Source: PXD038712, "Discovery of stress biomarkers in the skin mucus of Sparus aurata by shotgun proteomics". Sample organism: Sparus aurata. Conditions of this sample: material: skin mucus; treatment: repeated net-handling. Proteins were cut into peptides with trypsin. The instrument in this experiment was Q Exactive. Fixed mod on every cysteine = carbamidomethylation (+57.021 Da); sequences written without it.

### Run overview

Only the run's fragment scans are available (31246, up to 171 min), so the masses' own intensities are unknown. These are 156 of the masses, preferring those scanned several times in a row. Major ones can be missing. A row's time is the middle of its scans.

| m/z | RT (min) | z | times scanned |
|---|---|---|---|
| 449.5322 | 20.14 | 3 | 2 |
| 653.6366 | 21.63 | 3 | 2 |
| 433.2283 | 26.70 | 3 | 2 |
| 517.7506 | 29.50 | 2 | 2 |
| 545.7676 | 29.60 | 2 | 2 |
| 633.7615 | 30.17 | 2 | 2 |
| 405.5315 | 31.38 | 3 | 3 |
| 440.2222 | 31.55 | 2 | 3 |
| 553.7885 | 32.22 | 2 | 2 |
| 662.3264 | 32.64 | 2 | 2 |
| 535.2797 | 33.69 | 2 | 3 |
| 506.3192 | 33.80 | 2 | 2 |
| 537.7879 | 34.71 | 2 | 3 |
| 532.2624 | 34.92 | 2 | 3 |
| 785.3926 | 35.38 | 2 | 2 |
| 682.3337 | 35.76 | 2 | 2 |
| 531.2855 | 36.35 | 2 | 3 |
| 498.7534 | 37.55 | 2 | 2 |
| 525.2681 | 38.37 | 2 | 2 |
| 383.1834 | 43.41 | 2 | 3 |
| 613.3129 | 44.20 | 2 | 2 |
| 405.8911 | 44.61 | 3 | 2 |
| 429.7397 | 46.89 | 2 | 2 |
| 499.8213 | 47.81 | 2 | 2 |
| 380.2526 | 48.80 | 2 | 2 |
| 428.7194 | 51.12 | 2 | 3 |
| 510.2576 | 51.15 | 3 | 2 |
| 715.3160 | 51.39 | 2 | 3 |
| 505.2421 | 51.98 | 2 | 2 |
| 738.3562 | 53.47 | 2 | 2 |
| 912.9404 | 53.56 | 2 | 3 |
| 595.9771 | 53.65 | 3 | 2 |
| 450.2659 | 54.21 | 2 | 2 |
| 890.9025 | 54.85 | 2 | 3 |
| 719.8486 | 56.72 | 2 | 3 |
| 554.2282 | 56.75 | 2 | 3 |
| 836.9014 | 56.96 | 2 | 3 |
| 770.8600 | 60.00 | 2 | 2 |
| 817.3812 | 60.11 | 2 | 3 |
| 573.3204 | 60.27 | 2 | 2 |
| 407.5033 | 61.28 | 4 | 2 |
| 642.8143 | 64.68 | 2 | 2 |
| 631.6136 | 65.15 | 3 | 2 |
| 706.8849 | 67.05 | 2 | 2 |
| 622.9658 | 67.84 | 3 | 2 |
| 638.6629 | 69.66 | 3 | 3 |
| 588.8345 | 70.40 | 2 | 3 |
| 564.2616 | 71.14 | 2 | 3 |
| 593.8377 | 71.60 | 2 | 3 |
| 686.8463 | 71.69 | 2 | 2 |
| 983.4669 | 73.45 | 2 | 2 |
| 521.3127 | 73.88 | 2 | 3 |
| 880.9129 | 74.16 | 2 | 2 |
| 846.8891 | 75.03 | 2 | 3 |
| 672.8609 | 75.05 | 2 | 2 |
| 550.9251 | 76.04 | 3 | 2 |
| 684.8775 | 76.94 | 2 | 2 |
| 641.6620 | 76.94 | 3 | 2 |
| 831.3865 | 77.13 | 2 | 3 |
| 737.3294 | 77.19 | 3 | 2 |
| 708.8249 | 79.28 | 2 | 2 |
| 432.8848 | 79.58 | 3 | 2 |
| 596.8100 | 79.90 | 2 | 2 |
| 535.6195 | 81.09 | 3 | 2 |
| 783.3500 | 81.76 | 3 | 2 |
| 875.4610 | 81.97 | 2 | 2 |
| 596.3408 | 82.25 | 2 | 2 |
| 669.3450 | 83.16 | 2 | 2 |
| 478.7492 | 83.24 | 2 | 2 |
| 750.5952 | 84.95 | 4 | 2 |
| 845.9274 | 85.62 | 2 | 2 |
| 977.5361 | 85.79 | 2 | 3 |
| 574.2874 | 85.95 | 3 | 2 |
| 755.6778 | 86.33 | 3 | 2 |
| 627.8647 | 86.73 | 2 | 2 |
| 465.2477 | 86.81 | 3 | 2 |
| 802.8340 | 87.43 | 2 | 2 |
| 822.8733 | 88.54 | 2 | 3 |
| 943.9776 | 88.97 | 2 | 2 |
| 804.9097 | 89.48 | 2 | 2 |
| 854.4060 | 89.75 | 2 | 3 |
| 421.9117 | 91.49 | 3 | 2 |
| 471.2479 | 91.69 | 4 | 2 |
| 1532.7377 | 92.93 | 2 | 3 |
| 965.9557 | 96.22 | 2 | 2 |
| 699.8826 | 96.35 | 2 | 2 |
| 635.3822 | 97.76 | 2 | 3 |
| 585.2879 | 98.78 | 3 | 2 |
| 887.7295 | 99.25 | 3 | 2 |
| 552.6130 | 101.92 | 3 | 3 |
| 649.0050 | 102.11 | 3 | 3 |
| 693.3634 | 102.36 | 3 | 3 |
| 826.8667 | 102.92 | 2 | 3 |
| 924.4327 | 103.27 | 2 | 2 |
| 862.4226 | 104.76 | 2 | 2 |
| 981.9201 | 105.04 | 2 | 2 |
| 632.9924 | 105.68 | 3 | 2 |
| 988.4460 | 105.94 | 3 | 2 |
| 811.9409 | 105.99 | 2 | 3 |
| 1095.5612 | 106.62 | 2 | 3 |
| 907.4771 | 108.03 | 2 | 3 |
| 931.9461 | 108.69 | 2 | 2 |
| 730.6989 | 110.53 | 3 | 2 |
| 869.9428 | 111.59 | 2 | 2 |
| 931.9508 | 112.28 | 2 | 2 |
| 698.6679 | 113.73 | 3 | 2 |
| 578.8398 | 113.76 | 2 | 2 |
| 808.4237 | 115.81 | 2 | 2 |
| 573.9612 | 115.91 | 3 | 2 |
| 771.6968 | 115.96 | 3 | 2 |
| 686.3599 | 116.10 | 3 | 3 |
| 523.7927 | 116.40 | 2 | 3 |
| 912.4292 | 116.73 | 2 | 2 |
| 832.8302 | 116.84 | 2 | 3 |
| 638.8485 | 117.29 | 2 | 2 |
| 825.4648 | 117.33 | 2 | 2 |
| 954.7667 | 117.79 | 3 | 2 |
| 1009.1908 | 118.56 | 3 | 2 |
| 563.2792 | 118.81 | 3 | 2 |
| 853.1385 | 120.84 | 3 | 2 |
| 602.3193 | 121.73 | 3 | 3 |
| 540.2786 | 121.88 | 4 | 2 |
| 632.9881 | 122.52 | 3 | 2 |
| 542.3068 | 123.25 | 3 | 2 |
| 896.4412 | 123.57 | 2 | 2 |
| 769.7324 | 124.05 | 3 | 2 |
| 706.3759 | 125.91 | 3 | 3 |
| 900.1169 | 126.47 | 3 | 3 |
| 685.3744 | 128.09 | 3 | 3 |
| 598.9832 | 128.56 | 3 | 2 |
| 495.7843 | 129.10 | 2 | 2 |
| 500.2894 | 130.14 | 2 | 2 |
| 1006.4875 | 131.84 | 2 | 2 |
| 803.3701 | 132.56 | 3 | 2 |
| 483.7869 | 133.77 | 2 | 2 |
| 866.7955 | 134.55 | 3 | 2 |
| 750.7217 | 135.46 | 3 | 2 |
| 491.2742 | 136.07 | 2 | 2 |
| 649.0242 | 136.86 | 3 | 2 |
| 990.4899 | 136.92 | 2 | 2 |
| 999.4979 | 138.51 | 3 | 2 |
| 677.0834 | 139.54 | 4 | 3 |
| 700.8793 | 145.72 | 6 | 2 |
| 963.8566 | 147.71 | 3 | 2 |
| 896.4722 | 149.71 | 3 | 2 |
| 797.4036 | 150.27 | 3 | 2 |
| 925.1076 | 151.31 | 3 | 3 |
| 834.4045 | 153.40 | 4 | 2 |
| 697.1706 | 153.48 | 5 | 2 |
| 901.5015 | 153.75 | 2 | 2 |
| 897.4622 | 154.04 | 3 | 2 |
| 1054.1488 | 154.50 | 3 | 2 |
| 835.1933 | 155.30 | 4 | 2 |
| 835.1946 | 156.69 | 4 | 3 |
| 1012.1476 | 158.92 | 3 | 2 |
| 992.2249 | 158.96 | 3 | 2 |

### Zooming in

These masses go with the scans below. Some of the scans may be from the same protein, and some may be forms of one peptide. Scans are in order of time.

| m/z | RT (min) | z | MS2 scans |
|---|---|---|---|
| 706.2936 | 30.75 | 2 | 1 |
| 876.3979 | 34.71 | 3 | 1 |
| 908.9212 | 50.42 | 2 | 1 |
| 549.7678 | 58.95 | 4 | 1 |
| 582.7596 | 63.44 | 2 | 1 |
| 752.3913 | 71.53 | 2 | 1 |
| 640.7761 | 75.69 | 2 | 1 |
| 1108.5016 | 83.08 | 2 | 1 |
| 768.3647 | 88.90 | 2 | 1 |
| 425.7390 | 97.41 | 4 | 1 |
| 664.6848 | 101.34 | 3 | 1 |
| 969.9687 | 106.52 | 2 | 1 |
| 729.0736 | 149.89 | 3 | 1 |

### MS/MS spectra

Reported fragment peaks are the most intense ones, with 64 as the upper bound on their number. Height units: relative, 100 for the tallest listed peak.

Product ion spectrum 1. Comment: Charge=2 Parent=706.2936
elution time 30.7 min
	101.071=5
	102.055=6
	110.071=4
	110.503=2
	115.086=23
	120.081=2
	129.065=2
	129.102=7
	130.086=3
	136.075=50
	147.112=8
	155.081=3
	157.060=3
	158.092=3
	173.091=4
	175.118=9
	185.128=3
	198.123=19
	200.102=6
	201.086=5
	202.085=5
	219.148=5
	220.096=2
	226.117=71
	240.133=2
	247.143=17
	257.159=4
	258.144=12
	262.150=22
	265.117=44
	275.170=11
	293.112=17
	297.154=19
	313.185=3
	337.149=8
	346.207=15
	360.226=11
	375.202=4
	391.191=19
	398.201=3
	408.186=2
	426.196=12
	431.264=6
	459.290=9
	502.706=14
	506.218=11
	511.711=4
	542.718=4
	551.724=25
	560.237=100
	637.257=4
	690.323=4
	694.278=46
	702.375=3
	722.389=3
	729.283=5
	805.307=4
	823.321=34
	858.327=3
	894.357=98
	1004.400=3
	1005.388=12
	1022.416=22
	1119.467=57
Labelled peaks: 101.071 imm. Q, 102.055 imm. E, 136.075 imm. Y, 158.092 y1-NH3, 173.091 int. AE-CO, 175.118 y1, 198.123 int. PQ-CO, 200.102 int. QA, 201.086 int. AE, 226.117 int. PQ, 262.150 y2, 265.117 a2, 293.112 b2, 297.154 int. PQA, 391.191 y3, 426.196 int. EPQA, 502.706 y9-H2O²⁺, 506.218 y4, 511.711 y9²⁺, 551.724 y10-NH3²⁺, 560.237 y10²⁺, 637.257 y5, 694.278 y6, 805.307 y7-H2O, 823.321 y7, 894.357 y8, 1004.400 y9-H2O, 1005.388 y9-NH3, 1022.416 y9, 1119.467 y10
Likeliest peptide: YEPQAEGMDESR (confidence 0.99)
Protein: Pyridoxal-dependent decarboxylase domain-containing protein 1 (PDXDC1, A0A671V460)

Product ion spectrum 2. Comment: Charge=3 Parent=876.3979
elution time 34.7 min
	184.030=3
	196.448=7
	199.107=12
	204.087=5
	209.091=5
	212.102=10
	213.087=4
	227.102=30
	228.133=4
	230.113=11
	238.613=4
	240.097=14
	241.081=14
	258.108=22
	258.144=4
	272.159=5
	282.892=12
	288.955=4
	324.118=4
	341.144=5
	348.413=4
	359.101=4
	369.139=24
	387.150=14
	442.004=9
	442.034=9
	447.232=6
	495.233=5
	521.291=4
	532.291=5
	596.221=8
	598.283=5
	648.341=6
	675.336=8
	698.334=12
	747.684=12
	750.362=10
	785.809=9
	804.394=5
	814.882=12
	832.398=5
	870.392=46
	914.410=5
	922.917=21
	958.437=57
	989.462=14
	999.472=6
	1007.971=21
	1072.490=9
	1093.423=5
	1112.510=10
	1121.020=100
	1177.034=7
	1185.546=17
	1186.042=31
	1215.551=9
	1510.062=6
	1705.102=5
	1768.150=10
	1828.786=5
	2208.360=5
Labelled peaks: 199.107 int. EP-CO, 209.091 int. EP-H2O, 227.102 int. EP, 230.113 a2, 240.097 b2-H2O, 241.081 b2-NH3, 258.108 b2, 258.144 int. VAS, 369.139 b3-H2O, 387.150 b3, 447.232 y4, 495.233 y9²⁺, 596.221 b5-NH3, 675.336 y6, 747.684 y20³⁺, 750.362 y13²⁺, 804.394 y7, 814.882 y14²⁺, 870.392 b8, 914.410 y16-NH3²⁺, 922.917 y16²⁺, 958.437 y17²⁺, 989.462 y9, 999.472 y18-NH3²⁺, 1007.971 y18²⁺, 1072.490 y19²⁺, 1112.510 y20-NH3²⁺, 1121.020 y20²⁺, 1177.034 y21-NH3²⁺, 1185.546 y21²⁺, 1186.042 y21²⁺ iso1, 1215.551 y11
Likeliest peptide: QEEPEVASEERQPEGQEVEQSGR (confidence 0.99)
Protein: Pyridoxal-dependent decarboxylase domain-containing protein 1 (PDXDC1, A0A671V460)

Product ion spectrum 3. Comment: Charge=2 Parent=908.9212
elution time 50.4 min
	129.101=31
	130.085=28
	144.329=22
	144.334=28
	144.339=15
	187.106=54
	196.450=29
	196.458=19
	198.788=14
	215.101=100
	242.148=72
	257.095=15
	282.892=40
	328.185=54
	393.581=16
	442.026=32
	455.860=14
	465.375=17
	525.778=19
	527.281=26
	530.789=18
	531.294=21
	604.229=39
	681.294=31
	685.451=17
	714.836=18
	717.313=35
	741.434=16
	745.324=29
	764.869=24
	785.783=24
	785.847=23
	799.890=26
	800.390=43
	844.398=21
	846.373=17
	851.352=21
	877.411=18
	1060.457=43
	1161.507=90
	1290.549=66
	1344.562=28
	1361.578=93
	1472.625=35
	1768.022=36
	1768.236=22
Labelled peaks: 129.101 y1-H2O, 130.085 y1-NH3, 187.106 a2, 215.101 b2, 242.148 int. LQ, 328.185 b3, 527.281 b5, 604.229 y4, 681.294 y11²⁺, 717.313 y5, 745.324 y12²⁺, 844.398 b8, 1060.457 y8, 1161.507 y9, 1290.549 y10, 1344.562 y11-NH3, 1361.578 y11, 1472.625 y12-NH3
Likeliest peptide: DVLQAETSQQLCCHK (confidence 0.99)
Protein: Sorting nexin (SNX6, A0A671YHQ5)

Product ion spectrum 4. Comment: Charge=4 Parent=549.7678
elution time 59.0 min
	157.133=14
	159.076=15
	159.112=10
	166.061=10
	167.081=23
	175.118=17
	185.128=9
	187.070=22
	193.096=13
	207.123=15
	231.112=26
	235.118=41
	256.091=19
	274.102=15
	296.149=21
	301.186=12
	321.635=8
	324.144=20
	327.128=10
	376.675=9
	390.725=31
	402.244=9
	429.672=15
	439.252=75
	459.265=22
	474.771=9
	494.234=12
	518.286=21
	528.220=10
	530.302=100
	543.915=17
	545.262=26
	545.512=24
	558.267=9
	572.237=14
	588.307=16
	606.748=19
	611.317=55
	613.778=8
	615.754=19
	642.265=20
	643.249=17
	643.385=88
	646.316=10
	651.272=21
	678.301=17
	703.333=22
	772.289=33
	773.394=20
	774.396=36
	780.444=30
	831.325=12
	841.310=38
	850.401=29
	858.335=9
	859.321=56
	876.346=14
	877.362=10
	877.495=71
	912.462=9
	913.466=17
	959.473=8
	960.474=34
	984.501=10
Labelled peaks: 157.133 int. IA-CO, 159.076 int. SA, 175.118 y1, 185.128 int. IA, 187.070 int. GE, 207.123 int. PH-CO, 235.118 int. PH, 256.091 int. GES-H2O, 274.102 int. GES, 321.635 b5-H2O²⁺, 390.725 y7²⁺, 429.672 b7-H2O²⁺, 439.252 y8²⁺, 459.265 y4, 474.771 y9²⁺, 518.286 y10²⁺, 528.220 b4-NH3, 530.302 y5, 545.262 prec-H2O⁴⁺, 545.512 prec-NH3⁴⁺, 572.237 b10-H2O²⁺, 611.317 y12²⁺, 615.754 b11-H2O²⁺, 642.265 b5-H2O, 643.249 b5-NH3, 643.385 y6, 646.316 y18³⁺, 651.272 b12-H2O²⁺, 772.289 b6-NH3, 780.444 y7, 858.335 b7-H2O, 859.321 b7-NH3, 876.346 b7, 877.495 y8
Likeliest peptide: QMERDESVGESAPHIANIGR (confidence 0.99)
Protein: F-actin-capping protein subunit beta (CAPZB, A0A671TJJ0)

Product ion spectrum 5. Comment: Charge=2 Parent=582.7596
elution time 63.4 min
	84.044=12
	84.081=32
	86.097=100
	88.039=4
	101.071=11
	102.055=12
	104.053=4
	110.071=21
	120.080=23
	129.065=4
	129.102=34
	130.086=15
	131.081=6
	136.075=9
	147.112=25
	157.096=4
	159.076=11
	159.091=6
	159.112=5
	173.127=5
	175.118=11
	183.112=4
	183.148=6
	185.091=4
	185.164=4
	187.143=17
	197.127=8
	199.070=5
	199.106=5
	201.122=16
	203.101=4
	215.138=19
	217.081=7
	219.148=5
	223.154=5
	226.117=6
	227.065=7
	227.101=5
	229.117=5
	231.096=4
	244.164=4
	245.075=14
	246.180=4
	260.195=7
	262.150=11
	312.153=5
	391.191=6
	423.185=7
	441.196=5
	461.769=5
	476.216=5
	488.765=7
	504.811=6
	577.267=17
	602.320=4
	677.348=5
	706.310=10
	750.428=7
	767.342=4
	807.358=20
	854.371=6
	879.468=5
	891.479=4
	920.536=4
Labelled peaks: 84.044 imm. E-H2O, 86.097 imm. L/I, 88.039 imm. D, 102.055 a1, 159.091 imm. W, 175.118 y1, 217.081 a2, 227.065 b2-H2O, 245.075 b2, 262.150 y2, 391.191 y3, 441.196 b4-H2O, 577.267 y4, 706.310 y5, 807.358 y6
Likeliest peptide: EDITEWESR (confidence 0.99)
Protein: Sorting nexin-2 (SNX1, A0A671UAB7)

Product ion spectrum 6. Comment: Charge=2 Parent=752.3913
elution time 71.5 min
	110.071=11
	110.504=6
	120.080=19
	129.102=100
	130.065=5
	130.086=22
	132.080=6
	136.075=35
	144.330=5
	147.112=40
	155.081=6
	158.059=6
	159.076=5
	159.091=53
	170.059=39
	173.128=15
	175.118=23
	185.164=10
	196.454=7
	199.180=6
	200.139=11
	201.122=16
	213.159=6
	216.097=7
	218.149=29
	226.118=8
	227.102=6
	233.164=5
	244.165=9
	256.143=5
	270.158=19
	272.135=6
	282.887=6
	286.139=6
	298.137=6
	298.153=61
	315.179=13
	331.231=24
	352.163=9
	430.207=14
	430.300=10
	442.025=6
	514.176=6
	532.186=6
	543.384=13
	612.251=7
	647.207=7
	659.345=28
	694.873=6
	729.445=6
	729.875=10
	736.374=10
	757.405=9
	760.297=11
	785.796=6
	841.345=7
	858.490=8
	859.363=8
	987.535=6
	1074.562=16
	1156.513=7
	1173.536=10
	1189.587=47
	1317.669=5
Labelled peaks: 129.102 y1-H2O, 130.086 y1-NH3, 147.112 y1, 159.091 imm. W, 185.164 int. LV-CO, 200.139 y2-H2O, 201.122 y2-NH3, 213.159 int. LV, 218.149 y2, 298.153 b2-NH3, 315.179 b2, 331.231 y3, 430.207 b3, 430.300 y4, 543.384 y5, 659.345 y12²⁺, 729.445 y7, 858.490 y8, 987.535 y9, 1074.562 y10, 1156.513 b10-NH3, 1173.536 b10, 1189.587 y11
Likeliest peptide: WKDSEEADLVLAK (confidence 0.99)
Protein: Chromobox homolog 5 (HP1 alpha homolog, Drosophila) (CBX5, A0A671X7B4)

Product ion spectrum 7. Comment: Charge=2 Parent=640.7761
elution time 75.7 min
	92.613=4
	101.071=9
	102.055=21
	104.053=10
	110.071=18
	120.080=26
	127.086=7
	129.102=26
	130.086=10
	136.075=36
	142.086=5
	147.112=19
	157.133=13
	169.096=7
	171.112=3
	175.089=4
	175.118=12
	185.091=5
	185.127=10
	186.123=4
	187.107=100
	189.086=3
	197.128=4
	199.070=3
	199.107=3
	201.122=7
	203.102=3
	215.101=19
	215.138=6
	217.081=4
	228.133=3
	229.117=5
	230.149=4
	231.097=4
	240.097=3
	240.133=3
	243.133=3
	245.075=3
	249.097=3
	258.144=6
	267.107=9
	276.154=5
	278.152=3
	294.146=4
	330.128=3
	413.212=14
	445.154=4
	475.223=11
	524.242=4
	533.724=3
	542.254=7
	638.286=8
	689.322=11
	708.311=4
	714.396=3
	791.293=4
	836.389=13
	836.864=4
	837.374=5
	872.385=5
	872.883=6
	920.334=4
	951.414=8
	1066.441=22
Labelled peaks: 102.055 imm. E, 110.071 imm. H, 120.080 imm. F, 129.102 y1-H2O, 130.086 y1-NH3, 147.112 y1, 187.107 a2, 215.101 b2, 249.097 int. EH-H2O, 258.144 y2-H2O, 267.107 int. EH, 276.154 y2, 330.128 b3, 413.212 y3, 445.154 b4, 524.242 y4-H2O, 533.724 y8²⁺, 542.254 y4, 689.322 y5, 836.389 y6, 951.414 y7, 1066.441 y8
Likeliest peptide: DVDDFFEHEK (confidence 0.99)
Protein: Sorting nexin (SNX6, A0A671YHQ5)

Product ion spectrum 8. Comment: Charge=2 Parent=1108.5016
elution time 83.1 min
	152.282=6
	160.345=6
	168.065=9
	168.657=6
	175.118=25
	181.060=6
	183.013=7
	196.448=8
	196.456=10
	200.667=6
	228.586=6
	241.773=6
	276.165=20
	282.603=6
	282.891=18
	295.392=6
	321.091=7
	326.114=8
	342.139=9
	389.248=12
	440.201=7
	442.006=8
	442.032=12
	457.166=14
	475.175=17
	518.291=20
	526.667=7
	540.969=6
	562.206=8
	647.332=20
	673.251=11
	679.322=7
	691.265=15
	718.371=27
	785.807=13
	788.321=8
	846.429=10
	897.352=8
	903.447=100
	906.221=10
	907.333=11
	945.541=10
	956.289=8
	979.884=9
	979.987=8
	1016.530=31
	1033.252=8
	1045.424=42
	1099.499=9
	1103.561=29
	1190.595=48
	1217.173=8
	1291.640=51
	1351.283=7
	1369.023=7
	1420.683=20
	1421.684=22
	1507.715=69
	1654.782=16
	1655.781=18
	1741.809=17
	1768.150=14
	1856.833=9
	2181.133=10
Labelled peaks: 175.118 y1, 276.165 y2, 342.139 b5-H2O, 389.248 y3, 457.166 b6-H2O, 475.175 b6, 518.291 y4, 562.206 b7, 647.332 y5, 691.265 b8-H2O, 718.371 y6, 846.429 y7, 903.447 y8, 907.333 b10-H2O, 1016.530 y9, 1103.561 y10, 1190.595 y11, 1291.640 y12, 1420.683 y13, 1421.684 y13 iso1, 1507.715 y14, 1654.782 y15, 1655.781 y15 iso1, 1741.809 y16, 1856.833 y17
Likeliest peptide: SGAGSDSFSETSSIGQAEEITR (confidence 0.99)
Protein: Pyridoxal-dependent decarboxylase domain-containing protein 1 (PDXDC1, A0A671V460)

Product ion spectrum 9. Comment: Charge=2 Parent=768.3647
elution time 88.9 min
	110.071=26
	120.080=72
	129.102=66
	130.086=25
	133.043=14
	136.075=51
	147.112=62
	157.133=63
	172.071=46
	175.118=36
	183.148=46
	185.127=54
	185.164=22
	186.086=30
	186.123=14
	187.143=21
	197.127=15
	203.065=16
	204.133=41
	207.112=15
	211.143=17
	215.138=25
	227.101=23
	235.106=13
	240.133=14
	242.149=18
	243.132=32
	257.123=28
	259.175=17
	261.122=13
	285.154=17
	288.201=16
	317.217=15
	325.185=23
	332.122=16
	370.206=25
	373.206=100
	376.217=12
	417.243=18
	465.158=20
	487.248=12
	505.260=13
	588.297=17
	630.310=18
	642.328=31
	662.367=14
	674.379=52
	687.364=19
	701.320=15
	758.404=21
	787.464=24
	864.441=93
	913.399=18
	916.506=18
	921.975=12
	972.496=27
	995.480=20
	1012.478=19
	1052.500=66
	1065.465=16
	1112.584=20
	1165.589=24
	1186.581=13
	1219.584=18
Labelled peaks: 120.080 imm. F, 129.102 y1-H2O, 130.086 y1-NH3, 147.112 y1, 203.065 b2, 332.122 b3-H2O, 373.206 y3, 465.158 b4, 487.248 y4, 588.297 y5, 687.364 y6, 758.404 y7, 972.496 y9, 1186.581 y11
Likeliest peptide: DSFDVDVAVTNPEK (confidence 0.99)
Protein: Sorting nexin-2 (SNX1, A0A671UAB7)
Apparently also in the isolation window: LAGQLGMPYVEASAK/2 at m/z 767.90, with 185.127 b2, 242.149 b3, 370.206 b4, 376.217 y4, 505.260 y5, 864.441 y8, 995.480 y9, 1052.500 y10, 1165.589 y11

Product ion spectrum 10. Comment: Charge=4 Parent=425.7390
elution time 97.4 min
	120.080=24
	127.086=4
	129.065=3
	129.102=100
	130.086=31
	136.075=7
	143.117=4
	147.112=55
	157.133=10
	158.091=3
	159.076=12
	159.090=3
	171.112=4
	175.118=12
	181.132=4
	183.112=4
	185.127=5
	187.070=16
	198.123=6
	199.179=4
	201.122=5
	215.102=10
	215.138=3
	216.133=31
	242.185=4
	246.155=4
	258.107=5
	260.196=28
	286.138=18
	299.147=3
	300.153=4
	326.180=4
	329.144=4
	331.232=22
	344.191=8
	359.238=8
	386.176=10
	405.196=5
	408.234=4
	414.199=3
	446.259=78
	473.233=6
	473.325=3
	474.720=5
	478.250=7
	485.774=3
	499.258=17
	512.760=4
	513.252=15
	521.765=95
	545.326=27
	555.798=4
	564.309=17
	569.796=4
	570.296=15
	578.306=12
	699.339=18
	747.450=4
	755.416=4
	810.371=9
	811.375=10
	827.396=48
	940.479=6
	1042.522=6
Labelled peaks: 129.102 y1-H2O, 130.086 y1-NH3, 147.112 y1, 157.133 int. AL-CO, 159.076 int. DA-CO, 185.127 int. AL, 187.070 int. DA, 198.123 b2-H2O, 215.102 int. VD, 216.133 b2, 242.185 y2-H2O, 258.107 int. QE, 260.196 y2, 286.138 int. VDA, 300.153 int. DAL, 326.180 b3-H2O, 329.144 int. QEA, 331.232 y3, 344.191 b3, 386.176 int. RND, 446.259 y4, 473.233 b4, 499.258 int. LRND, 512.760 b9-H2O²⁺, 513.252 b9-NH3²⁺, 521.765 b9²⁺, 545.326 y5, 569.796 b10-NH3²⁺, 578.306 b10²⁺, 1042.522 b9
Likeliest peptide: SKQEALRNDLVDALK (confidence 0.99)
Protein: F-actin-capping protein subunit beta (CAPZB, A0A671TJJ0)

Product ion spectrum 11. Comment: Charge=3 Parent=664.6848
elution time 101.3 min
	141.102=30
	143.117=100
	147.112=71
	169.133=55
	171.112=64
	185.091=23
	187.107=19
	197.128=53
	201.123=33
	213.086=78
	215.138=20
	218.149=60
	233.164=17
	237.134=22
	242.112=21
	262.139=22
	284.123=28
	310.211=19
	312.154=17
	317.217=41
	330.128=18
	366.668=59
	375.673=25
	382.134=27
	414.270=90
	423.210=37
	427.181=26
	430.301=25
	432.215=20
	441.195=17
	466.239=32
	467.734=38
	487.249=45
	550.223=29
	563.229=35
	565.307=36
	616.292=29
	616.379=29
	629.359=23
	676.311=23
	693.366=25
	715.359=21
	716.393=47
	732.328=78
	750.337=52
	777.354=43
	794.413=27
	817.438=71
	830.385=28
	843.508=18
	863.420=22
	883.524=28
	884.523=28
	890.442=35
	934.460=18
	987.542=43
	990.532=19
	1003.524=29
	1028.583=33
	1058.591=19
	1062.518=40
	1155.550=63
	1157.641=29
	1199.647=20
Labelled peaks: 143.117 int. GL-CO, 147.112 y1, 169.133 int. PV-CO, 171.112 int. GL, 185.091 int. DP-CO, 197.128 int. PV, 201.123 y2-NH3, 213.086 int. DP, 215.138 int. LT, 218.149 y2, 284.123 int. DPA, 317.217 y3, 366.668 b7-H2O²⁺, 375.673 b7²⁺, 382.134 b3, 414.270 y4, 423.210 b8-H2O²⁺, 432.215 b8²⁺, 467.734 b9²⁺, 550.223 b5, 565.307 y12²⁺, 629.359 y6, 716.393 y7, 732.328 b7-H2O, 750.337 b7, 817.438 y8, 863.420 b8, 934.460 b9, 987.542 y10, 1062.518 b11
Likeliest peptide: HEDPALSLAAGLTSSQPVAK (confidence 0.99)
Protein: Pyridoxal-dependent decarboxylase domain-containing protein 1 (PDXDC1, A0A671V460)

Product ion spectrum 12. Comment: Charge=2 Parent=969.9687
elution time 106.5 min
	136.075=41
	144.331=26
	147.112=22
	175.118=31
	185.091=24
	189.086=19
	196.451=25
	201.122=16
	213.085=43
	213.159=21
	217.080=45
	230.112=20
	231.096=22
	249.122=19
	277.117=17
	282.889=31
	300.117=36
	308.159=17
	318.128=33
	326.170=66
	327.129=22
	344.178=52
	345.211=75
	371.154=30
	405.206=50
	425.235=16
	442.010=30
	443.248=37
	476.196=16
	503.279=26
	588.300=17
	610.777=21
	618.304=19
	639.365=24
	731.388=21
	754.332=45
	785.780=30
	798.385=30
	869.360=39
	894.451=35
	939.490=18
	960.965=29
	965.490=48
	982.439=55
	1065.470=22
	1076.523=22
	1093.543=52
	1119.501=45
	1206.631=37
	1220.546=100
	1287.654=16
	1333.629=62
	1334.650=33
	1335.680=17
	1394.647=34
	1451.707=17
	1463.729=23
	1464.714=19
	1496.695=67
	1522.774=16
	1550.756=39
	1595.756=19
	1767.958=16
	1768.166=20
Labelled peaks: 136.075 imm. Y, 147.112 y1, 189.086 a2, 217.080 b2, 300.117 b3-H2O, 318.128 b3, 345.211 y3, 371.154 b4-H2O, 476.196 b5, 503.279 y5, 618.304 y6, 731.388 y7, 894.451 y8, 960.965 prec-H2O²⁺, 965.490 y9, 1076.523 y10-NH3, 1093.543 y10, 1206.631 y11, 1463.729 y13, 1550.756 y14
Likeliest peptide: SETASEQLQAYLDGTPTK (confidence 0.99)
Protein: THAP domain containing 12b (THAP12, A0A671Y2F1)
Apparently also in the isolation window: ETLVYLTHLDYADTER/2 at m/z 969.98, with 175.118 y1, 231.096 b2, 344.178 b3, 405.206 y3, 443.248 b4, 754.332 y6, 869.360 y7, 982.439 y8, 1119.501 y9, 1220.546 y10, 1333.629 y11, 1496.695 y12, 1595.756 y13

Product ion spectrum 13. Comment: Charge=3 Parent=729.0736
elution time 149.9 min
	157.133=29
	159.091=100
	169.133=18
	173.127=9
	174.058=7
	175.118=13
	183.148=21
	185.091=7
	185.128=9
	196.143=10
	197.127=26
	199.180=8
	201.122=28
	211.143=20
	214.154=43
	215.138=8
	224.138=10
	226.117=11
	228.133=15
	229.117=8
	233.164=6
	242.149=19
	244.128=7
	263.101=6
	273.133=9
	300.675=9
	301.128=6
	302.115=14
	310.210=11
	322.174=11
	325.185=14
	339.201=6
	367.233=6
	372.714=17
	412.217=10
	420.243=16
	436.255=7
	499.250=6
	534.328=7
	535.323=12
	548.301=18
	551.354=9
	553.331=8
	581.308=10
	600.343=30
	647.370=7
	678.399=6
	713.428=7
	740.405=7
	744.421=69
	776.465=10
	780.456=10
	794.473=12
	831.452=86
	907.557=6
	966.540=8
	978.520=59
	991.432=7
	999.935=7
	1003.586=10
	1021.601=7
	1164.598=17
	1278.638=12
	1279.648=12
Labelled peaks: 159.091 imm. W, 169.133 int. PV-CO, 183.148 int. LP-CO, 185.091 int. SP, 197.127 int. PV, 211.143 int. LP, 214.154 a2, 224.138 b2-H2O, 226.117 int. VGS-H2O, 228.133 int. LN, 242.149 b2, 244.128 int. VGS, 273.133 int. NW-CO, 301.128 int. NW, 310.210 int. PLV, 322.174 b3-NH3, 325.185 int. PVQ, 339.201 b3, 367.233 int. PLVG, 372.714 y7²⁺, 412.217 int. SPVQ, 420.243 y4, 499.250 int. PVQSS, 534.328 b5-NH3, 548.301 y5, 551.354 b5, 553.331 int. PLVGSV, 647.370 y6, 744.421 y7, 776.465 b8-H2O, 794.473 b8, 831.452 y8, 907.557 b9, 978.520 y9, 1003.586 b10-H2O, 1021.601 b10, 1164.598 y10, 1278.638 y11, 1279.648 y11 iso1
Likeliest peptide: QLPLVGSVLNWFSPVQSSVK (confidence 0.99)
Protein: Pyridoxal-dependent decarboxylase domain-containing protein 1 (PDXDC1, A0A671V460)

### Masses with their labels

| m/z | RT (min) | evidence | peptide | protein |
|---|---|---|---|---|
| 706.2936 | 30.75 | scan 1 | YEPQAEGMDESR | PDXDC1 |
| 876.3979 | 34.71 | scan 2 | QEEPEVASEERQPEGQEVEQSGR | PDXDC1 |
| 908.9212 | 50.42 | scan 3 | DVLQAETSQQLCCHK | SNX6 |
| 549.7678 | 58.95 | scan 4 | QMERDESVGESAPHIANIGR | CAPZB |
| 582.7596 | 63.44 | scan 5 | EDITEWESR | SNX1 |
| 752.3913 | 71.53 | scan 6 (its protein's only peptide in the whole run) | WKDSEEADLVLAK | CBX5 (rests on one peptide) |
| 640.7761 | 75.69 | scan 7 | DVDDFFEHEK | SNX6 |
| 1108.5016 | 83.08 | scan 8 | SGAGSDSFSETSSIGQAEEITR | PDXDC1 |
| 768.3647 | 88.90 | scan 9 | DSFDVDVAVTNPEK | SNX1 |
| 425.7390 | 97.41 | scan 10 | SKQEALRNDLVDALK | CAPZB |
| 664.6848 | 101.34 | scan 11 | HEDPALSLAAGLTSSQPVAK | PDXDC1 |
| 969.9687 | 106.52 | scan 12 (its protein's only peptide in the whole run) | SETASEQLQAYLDGTPTK | THAP12 (rests on one peptide) |
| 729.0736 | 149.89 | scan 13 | QLPLVGSVLNWFSPVQSSVK | PDXDC1 |

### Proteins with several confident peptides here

- Scans 1, 2, 8, 11 and 13: 5 peptides of Pyridoxal-dependent decarboxylase domain-containing protein 1 (PDXDC1, A0A671V460). These scans cover residues 312-331, 515-526, 630-649, 698-719 and 763-785 of its 785 residues.
- Scans 3 and 7: 2 peptides of Sorting nexin (SNX6, A0A671YHQ5). These scans cover residues 235-244 and 366-380 of its 429 residues.
- Scans 4 and 10: 2 peptides of F-actin-capping protein subunit beta (CAPZB, A0A671TJJ0). These scans cover residues 204-223 and 261-275 of its 280 residues.
- Scans 5 and 9: 2 peptides of Sorting nexin-2 (SNX1, A0A671UAB7). These scans cover residues 183-196 and 493-501 of its 564 residues.